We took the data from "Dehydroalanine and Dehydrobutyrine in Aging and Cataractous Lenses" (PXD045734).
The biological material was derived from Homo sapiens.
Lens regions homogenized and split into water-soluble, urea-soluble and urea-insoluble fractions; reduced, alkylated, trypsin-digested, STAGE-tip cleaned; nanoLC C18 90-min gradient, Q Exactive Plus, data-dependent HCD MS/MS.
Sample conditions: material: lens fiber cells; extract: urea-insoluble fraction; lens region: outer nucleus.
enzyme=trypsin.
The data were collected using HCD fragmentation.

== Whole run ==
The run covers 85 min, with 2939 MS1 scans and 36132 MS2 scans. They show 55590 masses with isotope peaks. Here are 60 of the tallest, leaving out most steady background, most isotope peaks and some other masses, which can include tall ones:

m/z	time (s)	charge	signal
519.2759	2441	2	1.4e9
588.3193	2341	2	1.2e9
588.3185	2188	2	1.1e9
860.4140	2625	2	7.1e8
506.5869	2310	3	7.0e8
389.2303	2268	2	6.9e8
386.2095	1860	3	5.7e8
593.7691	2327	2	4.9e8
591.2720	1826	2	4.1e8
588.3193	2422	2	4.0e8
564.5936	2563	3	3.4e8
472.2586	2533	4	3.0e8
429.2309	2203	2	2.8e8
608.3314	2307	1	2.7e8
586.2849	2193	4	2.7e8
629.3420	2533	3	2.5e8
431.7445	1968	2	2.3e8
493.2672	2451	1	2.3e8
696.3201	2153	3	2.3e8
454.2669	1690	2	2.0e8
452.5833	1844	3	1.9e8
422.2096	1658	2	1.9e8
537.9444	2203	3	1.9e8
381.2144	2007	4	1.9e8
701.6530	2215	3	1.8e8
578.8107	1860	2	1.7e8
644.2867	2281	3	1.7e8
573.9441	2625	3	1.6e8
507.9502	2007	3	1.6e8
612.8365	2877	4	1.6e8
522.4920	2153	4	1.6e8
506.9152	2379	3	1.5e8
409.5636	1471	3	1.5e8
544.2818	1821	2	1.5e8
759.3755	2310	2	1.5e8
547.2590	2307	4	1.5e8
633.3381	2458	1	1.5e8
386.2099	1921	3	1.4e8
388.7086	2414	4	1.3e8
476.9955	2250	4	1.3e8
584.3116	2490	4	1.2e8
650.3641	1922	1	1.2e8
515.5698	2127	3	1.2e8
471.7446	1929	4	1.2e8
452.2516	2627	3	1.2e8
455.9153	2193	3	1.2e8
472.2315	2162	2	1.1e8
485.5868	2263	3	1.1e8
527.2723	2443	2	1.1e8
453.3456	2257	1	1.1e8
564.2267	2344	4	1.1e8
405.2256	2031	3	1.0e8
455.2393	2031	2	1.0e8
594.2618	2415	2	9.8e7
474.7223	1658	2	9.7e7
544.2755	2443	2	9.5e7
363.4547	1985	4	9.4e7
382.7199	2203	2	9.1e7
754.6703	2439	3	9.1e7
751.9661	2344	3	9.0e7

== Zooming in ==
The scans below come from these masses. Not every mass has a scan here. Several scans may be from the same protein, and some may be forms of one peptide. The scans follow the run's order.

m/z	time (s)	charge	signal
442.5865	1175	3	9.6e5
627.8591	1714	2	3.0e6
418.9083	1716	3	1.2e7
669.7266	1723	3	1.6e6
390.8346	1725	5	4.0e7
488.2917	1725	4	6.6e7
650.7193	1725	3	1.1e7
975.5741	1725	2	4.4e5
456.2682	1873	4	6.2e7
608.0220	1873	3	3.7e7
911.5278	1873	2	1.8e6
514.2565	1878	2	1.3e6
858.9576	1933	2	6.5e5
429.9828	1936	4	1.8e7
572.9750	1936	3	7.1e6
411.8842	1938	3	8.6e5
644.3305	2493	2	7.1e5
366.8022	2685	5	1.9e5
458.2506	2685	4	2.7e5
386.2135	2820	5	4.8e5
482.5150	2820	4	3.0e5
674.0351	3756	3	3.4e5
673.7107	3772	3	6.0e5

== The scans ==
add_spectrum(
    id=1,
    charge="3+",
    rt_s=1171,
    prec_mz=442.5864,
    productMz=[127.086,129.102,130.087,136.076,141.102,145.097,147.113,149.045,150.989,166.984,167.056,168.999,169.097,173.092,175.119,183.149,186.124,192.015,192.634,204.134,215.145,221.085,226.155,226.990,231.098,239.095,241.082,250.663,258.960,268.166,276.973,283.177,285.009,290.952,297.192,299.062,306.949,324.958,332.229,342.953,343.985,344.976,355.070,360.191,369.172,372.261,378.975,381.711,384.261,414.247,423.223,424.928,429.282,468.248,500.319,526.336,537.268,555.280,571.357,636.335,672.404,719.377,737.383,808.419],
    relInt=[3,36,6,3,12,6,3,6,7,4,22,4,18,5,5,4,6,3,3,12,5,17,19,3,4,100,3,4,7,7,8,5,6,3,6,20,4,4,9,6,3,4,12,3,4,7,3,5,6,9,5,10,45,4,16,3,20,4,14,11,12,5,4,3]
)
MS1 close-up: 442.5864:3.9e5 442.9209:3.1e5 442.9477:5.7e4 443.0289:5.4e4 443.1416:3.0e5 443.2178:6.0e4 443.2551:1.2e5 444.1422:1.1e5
Peak annotations: 147.113 [y1 +K], 332.229 [y2 +K[Carbamidomethyl]], 429.282 [y3 +P], 215.145 [y3^2+], 500.319 [y4 +A], 250.663 [y4^2+], 571.357 [y5 +A], 672.404 [y6 +T], 555.280 [b5], 129.102 [y1-18], 130.087 [y1-17], 241.082 [b2-18], 537.268 [b5-18], 636.335 [b6-18], 737.383 [b7-18], 808.419 [b8-18], 231.098 [a2], 268.166 [internal PAV], 297.192 [internal KPA]
Ranked matches:
#1 EEKPAVTAAPK[Carbamidomethyl]K (likely)

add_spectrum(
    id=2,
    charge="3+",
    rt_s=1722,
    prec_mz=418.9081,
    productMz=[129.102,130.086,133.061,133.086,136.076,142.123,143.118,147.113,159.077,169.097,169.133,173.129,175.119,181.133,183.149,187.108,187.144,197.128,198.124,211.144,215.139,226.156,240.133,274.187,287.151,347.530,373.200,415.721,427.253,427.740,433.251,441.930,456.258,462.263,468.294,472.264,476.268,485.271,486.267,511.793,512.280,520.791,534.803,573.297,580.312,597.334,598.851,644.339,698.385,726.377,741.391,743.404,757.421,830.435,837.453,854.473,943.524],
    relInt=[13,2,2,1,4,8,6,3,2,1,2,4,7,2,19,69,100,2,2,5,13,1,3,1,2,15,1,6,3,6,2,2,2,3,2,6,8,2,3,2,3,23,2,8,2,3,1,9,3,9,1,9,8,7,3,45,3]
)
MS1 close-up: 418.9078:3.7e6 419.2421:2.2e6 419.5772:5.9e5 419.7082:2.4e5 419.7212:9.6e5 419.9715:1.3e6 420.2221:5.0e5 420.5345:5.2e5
Peak annotations: 187.108 [y2 +PA], 573.297 [y5 +EEK], 287.151 [y5^2+], 830.435 [y7 +TR], 415.721 [y7^2+], 943.524 [y8 +I], 472.264 [y8^2+], 520.791 [y9^2+ +P], 347.530 [y9^3+], 215.139 [b2 +TI], 534.803 [b9^2+], 169.097 [y2-18], 511.793 [y9-18^2+], 512.280 [y9-17^2+], 197.128 [b2-18], 187.144 [a2], 183.149 [internal IP-28], 211.144 [internal IP], 226.156 [internal KP], 468.294 [internal PITR], 597.334 [internal PITRE], 726.377 [internal PITREE]
Ranked matches:
#1 TIPITREEKPA (near certain)

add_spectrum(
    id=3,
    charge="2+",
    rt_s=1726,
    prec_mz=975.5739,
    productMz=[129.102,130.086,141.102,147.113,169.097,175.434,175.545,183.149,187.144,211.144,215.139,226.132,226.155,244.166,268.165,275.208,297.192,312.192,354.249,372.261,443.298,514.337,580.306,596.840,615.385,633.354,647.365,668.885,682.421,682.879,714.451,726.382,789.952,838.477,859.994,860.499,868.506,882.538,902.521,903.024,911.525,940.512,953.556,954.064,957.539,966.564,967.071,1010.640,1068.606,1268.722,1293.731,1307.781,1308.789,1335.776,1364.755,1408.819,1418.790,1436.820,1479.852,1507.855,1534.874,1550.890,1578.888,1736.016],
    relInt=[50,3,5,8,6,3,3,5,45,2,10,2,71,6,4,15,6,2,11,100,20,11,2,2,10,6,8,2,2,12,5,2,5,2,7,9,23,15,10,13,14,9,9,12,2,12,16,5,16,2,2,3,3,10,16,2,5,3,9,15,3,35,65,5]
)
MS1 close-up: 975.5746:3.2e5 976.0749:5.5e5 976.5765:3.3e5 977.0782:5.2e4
Relative to scan 2, this peptide measures about 695.43 Da heavier. The peaks in common include that scan's b2. Shifted by that mass, divided by the ion's charge: that scan's y2 to 882.538 (y9 here), y5 to 1268.722 (y12 here), y9^2+ to 868.506 (y16^2+ here).
Peak annotations: 147.113 [y1 +K], 275.208 [y2 +K], 372.261 [y3 +P], 443.298 [y4 +A], 514.337 [y5 +A], 615.385 [y6 +T], 714.451 [y7 +V], 882.538 [y9 +PA], 1010.640 [y10 +K], 1268.722 [y12 +EE], 1736.016 [y16], 868.506 [y16^2+], 215.139 [b2 +TI], 312.192 [b3 +P], 682.421 [b6 +ITR], 940.512 [b8 +EE], 1068.606 [b9 +K], 1335.776 [b12 +PAV], 1436.820 [b13 +T], 1507.855 [b14 +A], 1578.888 [b15 +A], 789.952 [b15^2+], 838.477 [b16^2+ +P], 902.521 [b17^2+ +K], 129.102 [y1-18], 130.086 [y1-17], 354.249 [y3-18], 859.994 [y16-17^2+], 1418.790 [b13-18], 187.144 [a2], 1408.819 [a13], 1479.852 [a14], 1550.890 [a15], 966.564 [precursor-18^2+], 967.071 [precursor-17^2+], 141.102 [internal PA-28], 169.097 [internal PA], 183.149 [internal IP-28], 211.144 [internal IP], 226.155 [internal KP], 268.165 [internal PAV], 297.192 [internal KPA], 726.382 [internal PITREE], 860.499 [y16-17^2+ isotope], 903.024 [b17^2+ isotope]
Ranked matches:
#1 TIPITREEKPAVTAAPKK (near certain)

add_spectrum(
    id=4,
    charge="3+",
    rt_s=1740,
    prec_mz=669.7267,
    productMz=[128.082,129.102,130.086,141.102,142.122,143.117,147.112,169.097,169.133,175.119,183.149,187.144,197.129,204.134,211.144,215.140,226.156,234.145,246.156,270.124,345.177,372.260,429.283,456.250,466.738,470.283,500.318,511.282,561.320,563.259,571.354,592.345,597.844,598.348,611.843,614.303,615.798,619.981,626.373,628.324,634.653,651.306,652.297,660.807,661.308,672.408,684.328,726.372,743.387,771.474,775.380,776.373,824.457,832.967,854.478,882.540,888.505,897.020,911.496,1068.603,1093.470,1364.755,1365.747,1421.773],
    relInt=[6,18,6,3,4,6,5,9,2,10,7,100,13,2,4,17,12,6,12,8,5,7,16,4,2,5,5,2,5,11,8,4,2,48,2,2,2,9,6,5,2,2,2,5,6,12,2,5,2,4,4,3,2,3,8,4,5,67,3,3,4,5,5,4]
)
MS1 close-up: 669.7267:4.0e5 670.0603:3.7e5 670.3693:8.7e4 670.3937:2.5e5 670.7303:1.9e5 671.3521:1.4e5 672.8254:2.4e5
Peak annotations: 147.112 [y1 +K], 429.283 [y3 +PK[Carbamidomethyl]], 500.318 [y4 +A], 571.354 [y5 +A], 672.408 [y6 +T], 771.474 [y7 +V], 470.283 [y9^2+ +PA], 897.020 [y16^2+], 598.348 [y16^3+], 215.140 [b2 +TI], 1068.603 [b9], 129.102 [y1-18], 130.086 [y1-17], 888.505 [y16-17^2+], 197.129 [b2-18], 187.144 [a2], 141.102 [internal PA-28], 169.097 [internal PA], 183.149 [internal IP-28], 211.144 [internal IP], 226.156 [internal KP]
Ranked matches:
#1 TIPITREEKPAVTAAPK[Carbamidomethyl]K (toss-up)

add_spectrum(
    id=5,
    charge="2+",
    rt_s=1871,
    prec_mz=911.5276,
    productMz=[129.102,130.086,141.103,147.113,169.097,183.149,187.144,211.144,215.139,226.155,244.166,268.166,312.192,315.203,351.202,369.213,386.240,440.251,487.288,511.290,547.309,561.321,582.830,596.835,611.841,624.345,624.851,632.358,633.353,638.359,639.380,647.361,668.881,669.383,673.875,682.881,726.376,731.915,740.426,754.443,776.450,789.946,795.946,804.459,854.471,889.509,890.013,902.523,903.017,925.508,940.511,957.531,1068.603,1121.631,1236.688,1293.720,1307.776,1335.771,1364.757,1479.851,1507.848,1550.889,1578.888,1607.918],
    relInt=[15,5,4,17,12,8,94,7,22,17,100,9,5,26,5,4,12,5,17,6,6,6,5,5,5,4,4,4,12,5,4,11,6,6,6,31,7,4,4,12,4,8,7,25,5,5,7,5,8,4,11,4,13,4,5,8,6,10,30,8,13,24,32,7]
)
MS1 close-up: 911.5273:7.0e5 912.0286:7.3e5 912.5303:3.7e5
Compared with scan 3, the neutral mass is about 128.09 Da lighter. The peaks in common include scan 3's b3, b8, b9, b12, b14, b15, b15^2+ and y1. Shifted by that mass: scan 3's y3 to 244.166 (y2 here), y4 to 315.203 (y3 here), y5 to 386.240 (y4 here), y6 to 487.288 (y5 here), y9 to 754.443 (y8 here).
Peak annotations: 147.113 [y1 +K], 244.166 [y2 +P], 315.203 [y3 +A], 386.240 [y4 +A], 487.288 [y5 +T], 754.443 [y8 +PAV], 1607.918 [y15], 804.459 [y15^2+], 215.139 [b2 +TI], 312.192 [b3 +P], 940.511 [b8], 1068.603 [b9 +K], 1236.688 [b11 +PA], 1335.771 [b12 +V], 1507.848 [b14 +TA], 1578.888 [b15 +A], 789.946 [b15^2+], 129.102 [y1-18], 130.086 [y1-17], 226.155 [y2-18], 369.213 [y4-17], 639.380 [y7-18], 795.946 [y15-17^2+], 187.144 [a2], 1307.776 [a12], 1479.851 [a14], 1550.889 [a15], 902.523 [precursor-18^2+], 903.017 [precursor-17^2+], 141.103 [internal PA-28], 169.097 [internal PA], 183.149 [internal IP-28], 211.144 [internal IP], 268.166 [internal PAV], 440.251 [internal PAVTA], 511.290 [internal PAVTAA], 726.376 [internal PITREE]
Ranked matches:
#1 TIPITREEKPAVTAAPK (near certain)

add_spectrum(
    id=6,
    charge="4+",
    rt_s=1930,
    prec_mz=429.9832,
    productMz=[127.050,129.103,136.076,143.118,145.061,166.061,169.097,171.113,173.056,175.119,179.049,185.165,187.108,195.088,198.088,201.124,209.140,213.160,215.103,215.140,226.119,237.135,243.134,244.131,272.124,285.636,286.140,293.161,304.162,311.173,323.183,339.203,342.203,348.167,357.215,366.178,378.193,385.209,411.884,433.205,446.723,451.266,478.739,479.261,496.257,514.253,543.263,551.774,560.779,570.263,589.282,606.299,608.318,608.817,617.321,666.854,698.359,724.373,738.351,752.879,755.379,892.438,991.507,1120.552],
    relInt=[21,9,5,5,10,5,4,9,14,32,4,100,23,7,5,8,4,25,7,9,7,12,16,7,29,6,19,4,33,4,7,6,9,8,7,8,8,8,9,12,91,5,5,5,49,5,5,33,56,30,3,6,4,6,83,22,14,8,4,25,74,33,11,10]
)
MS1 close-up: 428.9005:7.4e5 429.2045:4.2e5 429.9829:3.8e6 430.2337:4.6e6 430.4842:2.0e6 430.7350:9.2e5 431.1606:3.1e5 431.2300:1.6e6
Peak annotations: 175.119 [y1 +R], 304.162 [y2 +E], 433.205 [y3 +E], 570.263 [y4 +H], 285.636 [y4^2+], 698.359 [y5 +K], 755.379 [y6 +G], 378.193 [y6^2+], 892.438 [y7 +H], 446.723 [y7^2+], 991.507 [y8 +V], 496.257 [y8^2+], 1120.552 [y9 +E], 560.779 [y9^2+], 617.321 [y10^2+ +I], 411.884 [y10^3+], 666.854 [y11^2+ +V], 724.373 [y12^2+ +D], 752.879 [y13^2+ +G], 213.160 [b2 +VL], 385.209 [b4 +GD], 738.351 [y6-17], 551.774 [y9-18^2+], 608.318 [y10-18^2+], 185.165 [a2], 357.215 [a4], 143.118 [internal LG-28], 145.061 [internal GD-28], 171.113 [internal LG], 173.056 [internal GD], 187.108 [internal DV-28], 195.088 [internal HG], 209.140 [internal VH-28], 215.103 [internal DV], 215.140 [internal IE-28], 237.135 [internal VH], 243.134 [internal IE], 272.124 [internal GDV], 286.140 [internal LGD], 323.183 [internal HGK], 342.203 [internal VIE], 348.167 [internal EVH-18], 366.178 [internal EVH], 479.261 [internal IEVH]
Ranked matches:
#1 VLGDVIEVHGKHEER (near certain)

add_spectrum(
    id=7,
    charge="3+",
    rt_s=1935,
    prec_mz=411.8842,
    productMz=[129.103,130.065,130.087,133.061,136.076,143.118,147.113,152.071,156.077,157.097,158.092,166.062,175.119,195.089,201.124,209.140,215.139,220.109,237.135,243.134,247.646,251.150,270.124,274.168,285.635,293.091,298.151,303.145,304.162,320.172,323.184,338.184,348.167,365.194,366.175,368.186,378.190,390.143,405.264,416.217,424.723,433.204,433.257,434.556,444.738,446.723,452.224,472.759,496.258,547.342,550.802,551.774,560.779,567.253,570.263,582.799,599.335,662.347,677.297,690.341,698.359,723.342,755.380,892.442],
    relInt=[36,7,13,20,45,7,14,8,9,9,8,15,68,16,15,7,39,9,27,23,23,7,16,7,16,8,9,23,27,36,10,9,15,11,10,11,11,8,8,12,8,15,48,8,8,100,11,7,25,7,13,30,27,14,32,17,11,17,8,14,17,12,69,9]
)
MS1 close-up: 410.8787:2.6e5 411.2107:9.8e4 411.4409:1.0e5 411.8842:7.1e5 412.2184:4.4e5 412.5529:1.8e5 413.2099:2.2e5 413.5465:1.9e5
Against scan 6, the neutral mass is about 483.27 Da lighter. The two peak together, so the shorter may have broken off the longer in the ion source. Recurring here: scan 6's y4^2+, y5, y6, y6^2+, y7, y7^2+, y8^2+ and y9^2+.
Peak annotations: 175.119 [y1 +R], 304.162 [y2 +E], 433.204 [y3 +E], 570.263 [y4 +H], 285.635 [y4^2+], 698.359 [y5 +K], 755.380 [y6 +G], 378.190 [y6^2+], 892.442 [y7 +H], 446.723 [y7^2+], 298.151 [y7^3+], 496.258 [y8^2+ +V], 560.779 [y9^2+ +E], 243.134 [b2 +IE], 158.092 [y1-17], 551.774 [y9-18^2+], 215.139 [a2], 195.089 [internal HG], 209.140 [internal VH-28], 237.135 [internal VH], 323.184 [internal HGK], 348.167 [internal EVH-18], 366.175 [internal EVH], 452.224 [internal GKHE]
Ranked matches:
#1 IEVHGKHEER (near certain)

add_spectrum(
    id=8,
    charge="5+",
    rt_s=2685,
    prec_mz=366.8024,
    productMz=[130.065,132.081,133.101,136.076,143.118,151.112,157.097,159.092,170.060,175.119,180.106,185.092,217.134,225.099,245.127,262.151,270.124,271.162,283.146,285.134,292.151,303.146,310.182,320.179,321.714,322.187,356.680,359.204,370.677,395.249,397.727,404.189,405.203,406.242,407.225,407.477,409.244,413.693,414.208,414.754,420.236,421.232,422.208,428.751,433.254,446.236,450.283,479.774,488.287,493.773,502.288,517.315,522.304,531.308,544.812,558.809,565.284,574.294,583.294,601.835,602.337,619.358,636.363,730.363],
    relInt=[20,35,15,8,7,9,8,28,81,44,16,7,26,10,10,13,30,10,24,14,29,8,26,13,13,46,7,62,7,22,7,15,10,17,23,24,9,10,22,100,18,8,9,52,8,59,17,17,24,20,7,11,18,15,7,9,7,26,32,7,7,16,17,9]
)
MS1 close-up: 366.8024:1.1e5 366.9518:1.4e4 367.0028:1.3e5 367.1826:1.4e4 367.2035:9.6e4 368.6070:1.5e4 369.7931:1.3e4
Peak annotations: 175.119 [y1 +R], 262.151 [y2 +S], 359.204 [y3 +P], 180.106 [y3^2+], 446.236 [y4 +S], 583.294 [y5 +H], 292.151 [y5^2+], 730.363 [y6 +F], 414.208 [y7^2+ +P], 428.751 [b6^2+], 502.288 [b7^2+ +F], 245.127 [y2-17], 565.284 [y5-18], 283.146 [y5-18^2+], 356.680 [y6-18^2+], 405.203 [y7-18^2+], 420.236 [b6-17^2+], 493.773 [b7-17^2+], 159.092 [Imm-W]
Ranked matches:
#1 WIRRPFFPFHSPSR (near certain)

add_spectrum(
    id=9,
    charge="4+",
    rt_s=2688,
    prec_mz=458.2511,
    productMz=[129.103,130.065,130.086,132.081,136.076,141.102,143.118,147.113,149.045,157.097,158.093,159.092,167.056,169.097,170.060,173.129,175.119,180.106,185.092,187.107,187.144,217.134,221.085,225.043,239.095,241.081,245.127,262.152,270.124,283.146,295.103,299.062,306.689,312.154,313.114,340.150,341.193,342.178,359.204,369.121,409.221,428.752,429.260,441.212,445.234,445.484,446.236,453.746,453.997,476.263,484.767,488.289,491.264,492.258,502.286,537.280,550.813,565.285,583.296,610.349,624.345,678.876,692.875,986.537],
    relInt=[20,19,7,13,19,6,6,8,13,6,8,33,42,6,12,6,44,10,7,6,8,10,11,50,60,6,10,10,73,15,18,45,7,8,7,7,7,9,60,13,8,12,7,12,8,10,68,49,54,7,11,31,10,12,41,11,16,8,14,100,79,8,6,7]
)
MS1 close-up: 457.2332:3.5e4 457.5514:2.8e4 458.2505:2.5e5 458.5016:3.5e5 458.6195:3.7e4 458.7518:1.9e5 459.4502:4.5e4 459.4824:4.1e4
Same neutral mass as scan 8, in a different charge state and at about the same time. Recurring here: that scan's b6^2+, b7^2+, y1, y2, y3, y3^2+, y4 and y5.
Peak annotations: 175.119 [y1 +R], 262.152 [y2 +S], 359.204 [y3 +P], 180.106 [y3^2+], 446.236 [y4 +S], 583.296 [y5 +H], 306.689 [b4^2+], 428.752 [b6^2+ +PF], 502.286 [b7^2+ +F], 550.813 [b8^2+ +P], 624.345 [b9^2+ +F], 692.875 [b10^2+ +H], 491.264 [b11^3+ +S], 158.093 [y1-17], 245.127 [y2-17], 341.193 [y3-18], 342.178 [y3-17], 565.285 [y5-18], 283.146 [y5-18^2+], 986.537 [b7-17], 453.746 [precursor-18^4+], 453.997 [precursor-17^4+], 157.097 [internal SP-28], 185.092 [internal SP], 159.092 [Imm-W]
Ranked matches:
#1 WIRRPFFPFHSPSR (near certain)

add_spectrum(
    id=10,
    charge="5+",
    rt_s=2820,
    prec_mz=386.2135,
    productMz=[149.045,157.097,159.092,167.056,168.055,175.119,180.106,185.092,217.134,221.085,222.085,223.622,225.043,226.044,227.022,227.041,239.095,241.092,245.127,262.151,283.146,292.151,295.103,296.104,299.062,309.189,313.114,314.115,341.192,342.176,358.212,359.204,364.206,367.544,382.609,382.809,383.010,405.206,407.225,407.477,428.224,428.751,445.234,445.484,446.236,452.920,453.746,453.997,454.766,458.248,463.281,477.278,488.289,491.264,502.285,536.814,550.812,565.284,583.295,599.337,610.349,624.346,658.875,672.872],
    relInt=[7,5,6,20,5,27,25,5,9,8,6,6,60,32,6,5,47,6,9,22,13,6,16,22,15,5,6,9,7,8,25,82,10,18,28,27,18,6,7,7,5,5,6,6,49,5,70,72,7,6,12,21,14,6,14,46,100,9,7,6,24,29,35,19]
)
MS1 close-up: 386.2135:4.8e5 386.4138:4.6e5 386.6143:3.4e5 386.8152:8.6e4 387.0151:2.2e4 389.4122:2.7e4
Relative to scan 8, this peptide measures about 97.06 Da heavier. Shared peaks include scan 8's y1, y2, y3, y3^2+, y4, y5 and y5^2+. Shifted by that mass, divided by the ion's charge: scan 8's b6^2+ to 477.278 (b7^2+ here), b7^2+ to 550.812 (b8^2+ here).
Peak annotations: 175.119 [y1 +R], 262.151 [y2 +S], 359.204 [y3 +P], 180.106 [y3^2+], 446.236 [y4 +S], 223.622 [y4^2+], 583.295 [y5 +H], 292.151 [y5^2+], 477.278 [b7^2+], 550.812 [b8^2+ +F], 367.544 [b8^3+], 599.337 [b9^2+ +P], 672.872 [b10^2+ +F], 245.127 [y2-17], 341.192 [y3-18], 342.176 [y3-17], 428.224 [y4-18], 565.284 [y5-18], 283.146 [y5-18^2+], 405.206 [y7-18^2+], 382.609 [precursor-18^5+], 382.809 [precursor-17^5+], 157.097 [internal SP-28], 185.092 [internal SP], 159.092 [Imm-W], 383.010 [precursor-17^5+ isotope]
Ranked matches:
#1 PWIRRPFFPFHSPSR (near certain)

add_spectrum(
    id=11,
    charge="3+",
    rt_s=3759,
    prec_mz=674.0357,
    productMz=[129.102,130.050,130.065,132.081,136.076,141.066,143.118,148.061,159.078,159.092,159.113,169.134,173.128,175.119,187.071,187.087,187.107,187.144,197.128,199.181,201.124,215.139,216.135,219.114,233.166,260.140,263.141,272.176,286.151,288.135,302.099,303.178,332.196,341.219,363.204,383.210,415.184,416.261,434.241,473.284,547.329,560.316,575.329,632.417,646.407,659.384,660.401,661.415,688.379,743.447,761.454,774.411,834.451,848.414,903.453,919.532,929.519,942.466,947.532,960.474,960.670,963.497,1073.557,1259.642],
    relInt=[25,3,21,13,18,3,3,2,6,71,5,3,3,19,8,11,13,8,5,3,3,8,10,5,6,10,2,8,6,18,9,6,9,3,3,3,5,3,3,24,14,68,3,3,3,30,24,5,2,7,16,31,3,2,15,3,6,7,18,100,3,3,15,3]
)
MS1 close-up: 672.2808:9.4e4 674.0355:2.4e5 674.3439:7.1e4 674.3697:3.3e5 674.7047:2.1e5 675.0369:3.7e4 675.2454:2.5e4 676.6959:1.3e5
Peak annotations: 175.119 [y1 +R], 303.178 [y2 +Q], 416.261 [y3 +L], 473.284 [y4 +G], 560.316 [y5 +S], 659.384 [y6 +V], 774.411 [y7 +N[Deamidated]], 903.453 [y8 +E], 960.474 [y9 +G], 1073.557 [y10 +I], 1259.642 [y11 +W], 216.135 [b2 +SK], 363.204 [b3 +F], 434.241 [b4 +A], 547.329 [b5 +L], 660.401 [b6 +I], 761.454 [b7 +T], 947.532 [b8 +W], 286.151 [y2-17], 942.466 [y9-18], 743.447 [b7-18], 929.519 [b8-18], 632.417 [a6], 159.078 [internal GE-28], 159.113 [internal VS-28], 187.071 [internal GE], 187.107 [internal VS], 187.144 [internal IT-28], 197.128 [internal IT-18], 215.139 [internal IT], 219.114 [internal FA], 260.140 [internal TW-28], 288.135 [internal TW], 302.099 [internal GEN[Deamidated]], 332.196 [internal FAL], 415.184 [internal IGEN[Deamidated]], 159.092 [Imm-W]
Ranked matches:
#1 SKFALITWIGEN[Deamidated]VSGLQR (near certain)

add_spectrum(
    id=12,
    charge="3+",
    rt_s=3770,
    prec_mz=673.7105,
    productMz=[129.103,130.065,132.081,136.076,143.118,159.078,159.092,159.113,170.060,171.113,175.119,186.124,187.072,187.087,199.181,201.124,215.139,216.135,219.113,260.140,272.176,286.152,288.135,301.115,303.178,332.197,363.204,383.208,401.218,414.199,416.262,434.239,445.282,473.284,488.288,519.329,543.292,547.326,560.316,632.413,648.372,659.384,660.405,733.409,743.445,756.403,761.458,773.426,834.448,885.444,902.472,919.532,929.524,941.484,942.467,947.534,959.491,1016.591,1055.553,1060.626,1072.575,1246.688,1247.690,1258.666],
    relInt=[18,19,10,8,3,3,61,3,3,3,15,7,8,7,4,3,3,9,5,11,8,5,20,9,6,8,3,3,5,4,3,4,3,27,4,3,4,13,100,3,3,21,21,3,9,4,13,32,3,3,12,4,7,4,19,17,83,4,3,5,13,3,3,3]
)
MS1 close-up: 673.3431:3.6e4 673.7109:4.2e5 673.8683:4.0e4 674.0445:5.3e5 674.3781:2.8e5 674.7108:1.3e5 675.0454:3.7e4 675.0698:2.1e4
Against scan 11, the neutral mass is about 0.98 Da lighter. Recurring here: that scan's b7, b8, y1, y2, y3, y4, y5 and y6. Shifted by that mass: scan 11's y7 to 773.426, y8 to 902.472, y9 to 959.491, y10 to 1072.575, y11 to 1258.666.
Peak annotations: 175.119 [y1 +R], 303.178 [y2 +Q], 416.262 [y3 +L], 473.284 [y4 +G], 560.316 [y5 +S], 659.384 [y6 +V], 773.426 [y7 +N], 902.472 [y8 +E], 959.491 [y9 +G], 1072.575 [y10 +I], 1258.666 [y11 +W], 216.135 [b2 +SK], 363.204 [b3 +F], 434.239 [b4 +A], 547.326 [b5 +L], 660.405 [b6 +I], 761.458 [b7 +T], 947.534 [b8 +W], 1060.626 [b9 +I], 1246.688 [b11 +GE], 286.152 [y2-17], 543.292 [y5-17], 756.403 [y7-17], 885.444 [y8-17], 941.484 [y9-18], 942.467 [y9-17], 1055.553 [y10-17], 743.445 [b7-18], 929.524 [b8-18], 519.329 [a5], 632.413 [a6], 143.118 [internal IG-28], 159.078 [internal GE-28], 171.113 [internal IG], 187.072 [internal GE], 215.139 [internal IT], 219.113 [internal FA], 260.140 [internal TW-28], 288.135 [internal TW], 301.115 [internal GEN], 332.197 [internal FAL], 383.208 [internal ITW-18], 401.218 [internal ITW], 414.199 [internal IGEN], 445.282 [internal FALI], 159.092 [Imm-W], 1247.690 [b11 isotope]
Ranked matches:
#1 SKFALITWIGENVSGLQR (near certain)

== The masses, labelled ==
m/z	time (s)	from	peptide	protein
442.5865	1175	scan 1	EEKPAVTAAPK[Carbamidomethyl]K (uncertain)	CRYAB, if the peptide is right
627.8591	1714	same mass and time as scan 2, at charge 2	TIPITREEKPA	CRYAB
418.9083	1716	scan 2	TIPITREEKPA	CRYAB
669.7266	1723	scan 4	TIPITREEKPAVTAAPK[Carbamidomethyl]K (only a guess)	CRYAB, if the peptide is right
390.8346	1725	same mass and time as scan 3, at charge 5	TIPITREEKPAVTAAPKK	CRYAB
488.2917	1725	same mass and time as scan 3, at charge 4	TIPITREEKPAVTAAPKK	CRYAB
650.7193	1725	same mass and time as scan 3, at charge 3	TIPITREEKPAVTAAPKK	CRYAB
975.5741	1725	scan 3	TIPITREEKPAVTAAPKK	CRYAB
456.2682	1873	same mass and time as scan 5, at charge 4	TIPITREEKPAVTAAPK	CRYAB
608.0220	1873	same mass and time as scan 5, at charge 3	TIPITREEKPAVTAAPK	CRYAB
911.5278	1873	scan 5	TIPITREEKPAVTAAPK	CRYAB
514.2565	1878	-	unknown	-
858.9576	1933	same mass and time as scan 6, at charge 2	VLGDVIEVHGKHEER	CRYAB
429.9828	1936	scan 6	VLGDVIEVHGKHEER	CRYAB
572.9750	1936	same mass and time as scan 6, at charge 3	VLGDVIEVHGKHEER	CRYAB
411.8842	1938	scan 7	IEVHGKHEER	CRYAB
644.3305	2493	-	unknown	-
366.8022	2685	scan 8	WIRRPFFPFHSPSR	CRYAB
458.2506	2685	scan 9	WIRRPFFPFHSPSR	CRYAB
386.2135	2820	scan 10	PWIRRPFFPFHSPSR	CRYAB
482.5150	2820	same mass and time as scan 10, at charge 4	PWIRRPFFPFHSPSR	CRYAB
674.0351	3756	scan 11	SKFALITWIGEN[Deamidated]VSGLQR	COTL1
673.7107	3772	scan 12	SKFALITWIGENVSGLQR	COTL1

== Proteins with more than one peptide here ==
- Scans 2, 3, 5, 6, 7, 8, 9 and 10: 7 peptides of Alpha-crystallin B chain (CRYAB, P02511). These scans cover residues 8-22, 93-107 and 158-175 of its 175 residues. Scans 1 and 4 may belong here too.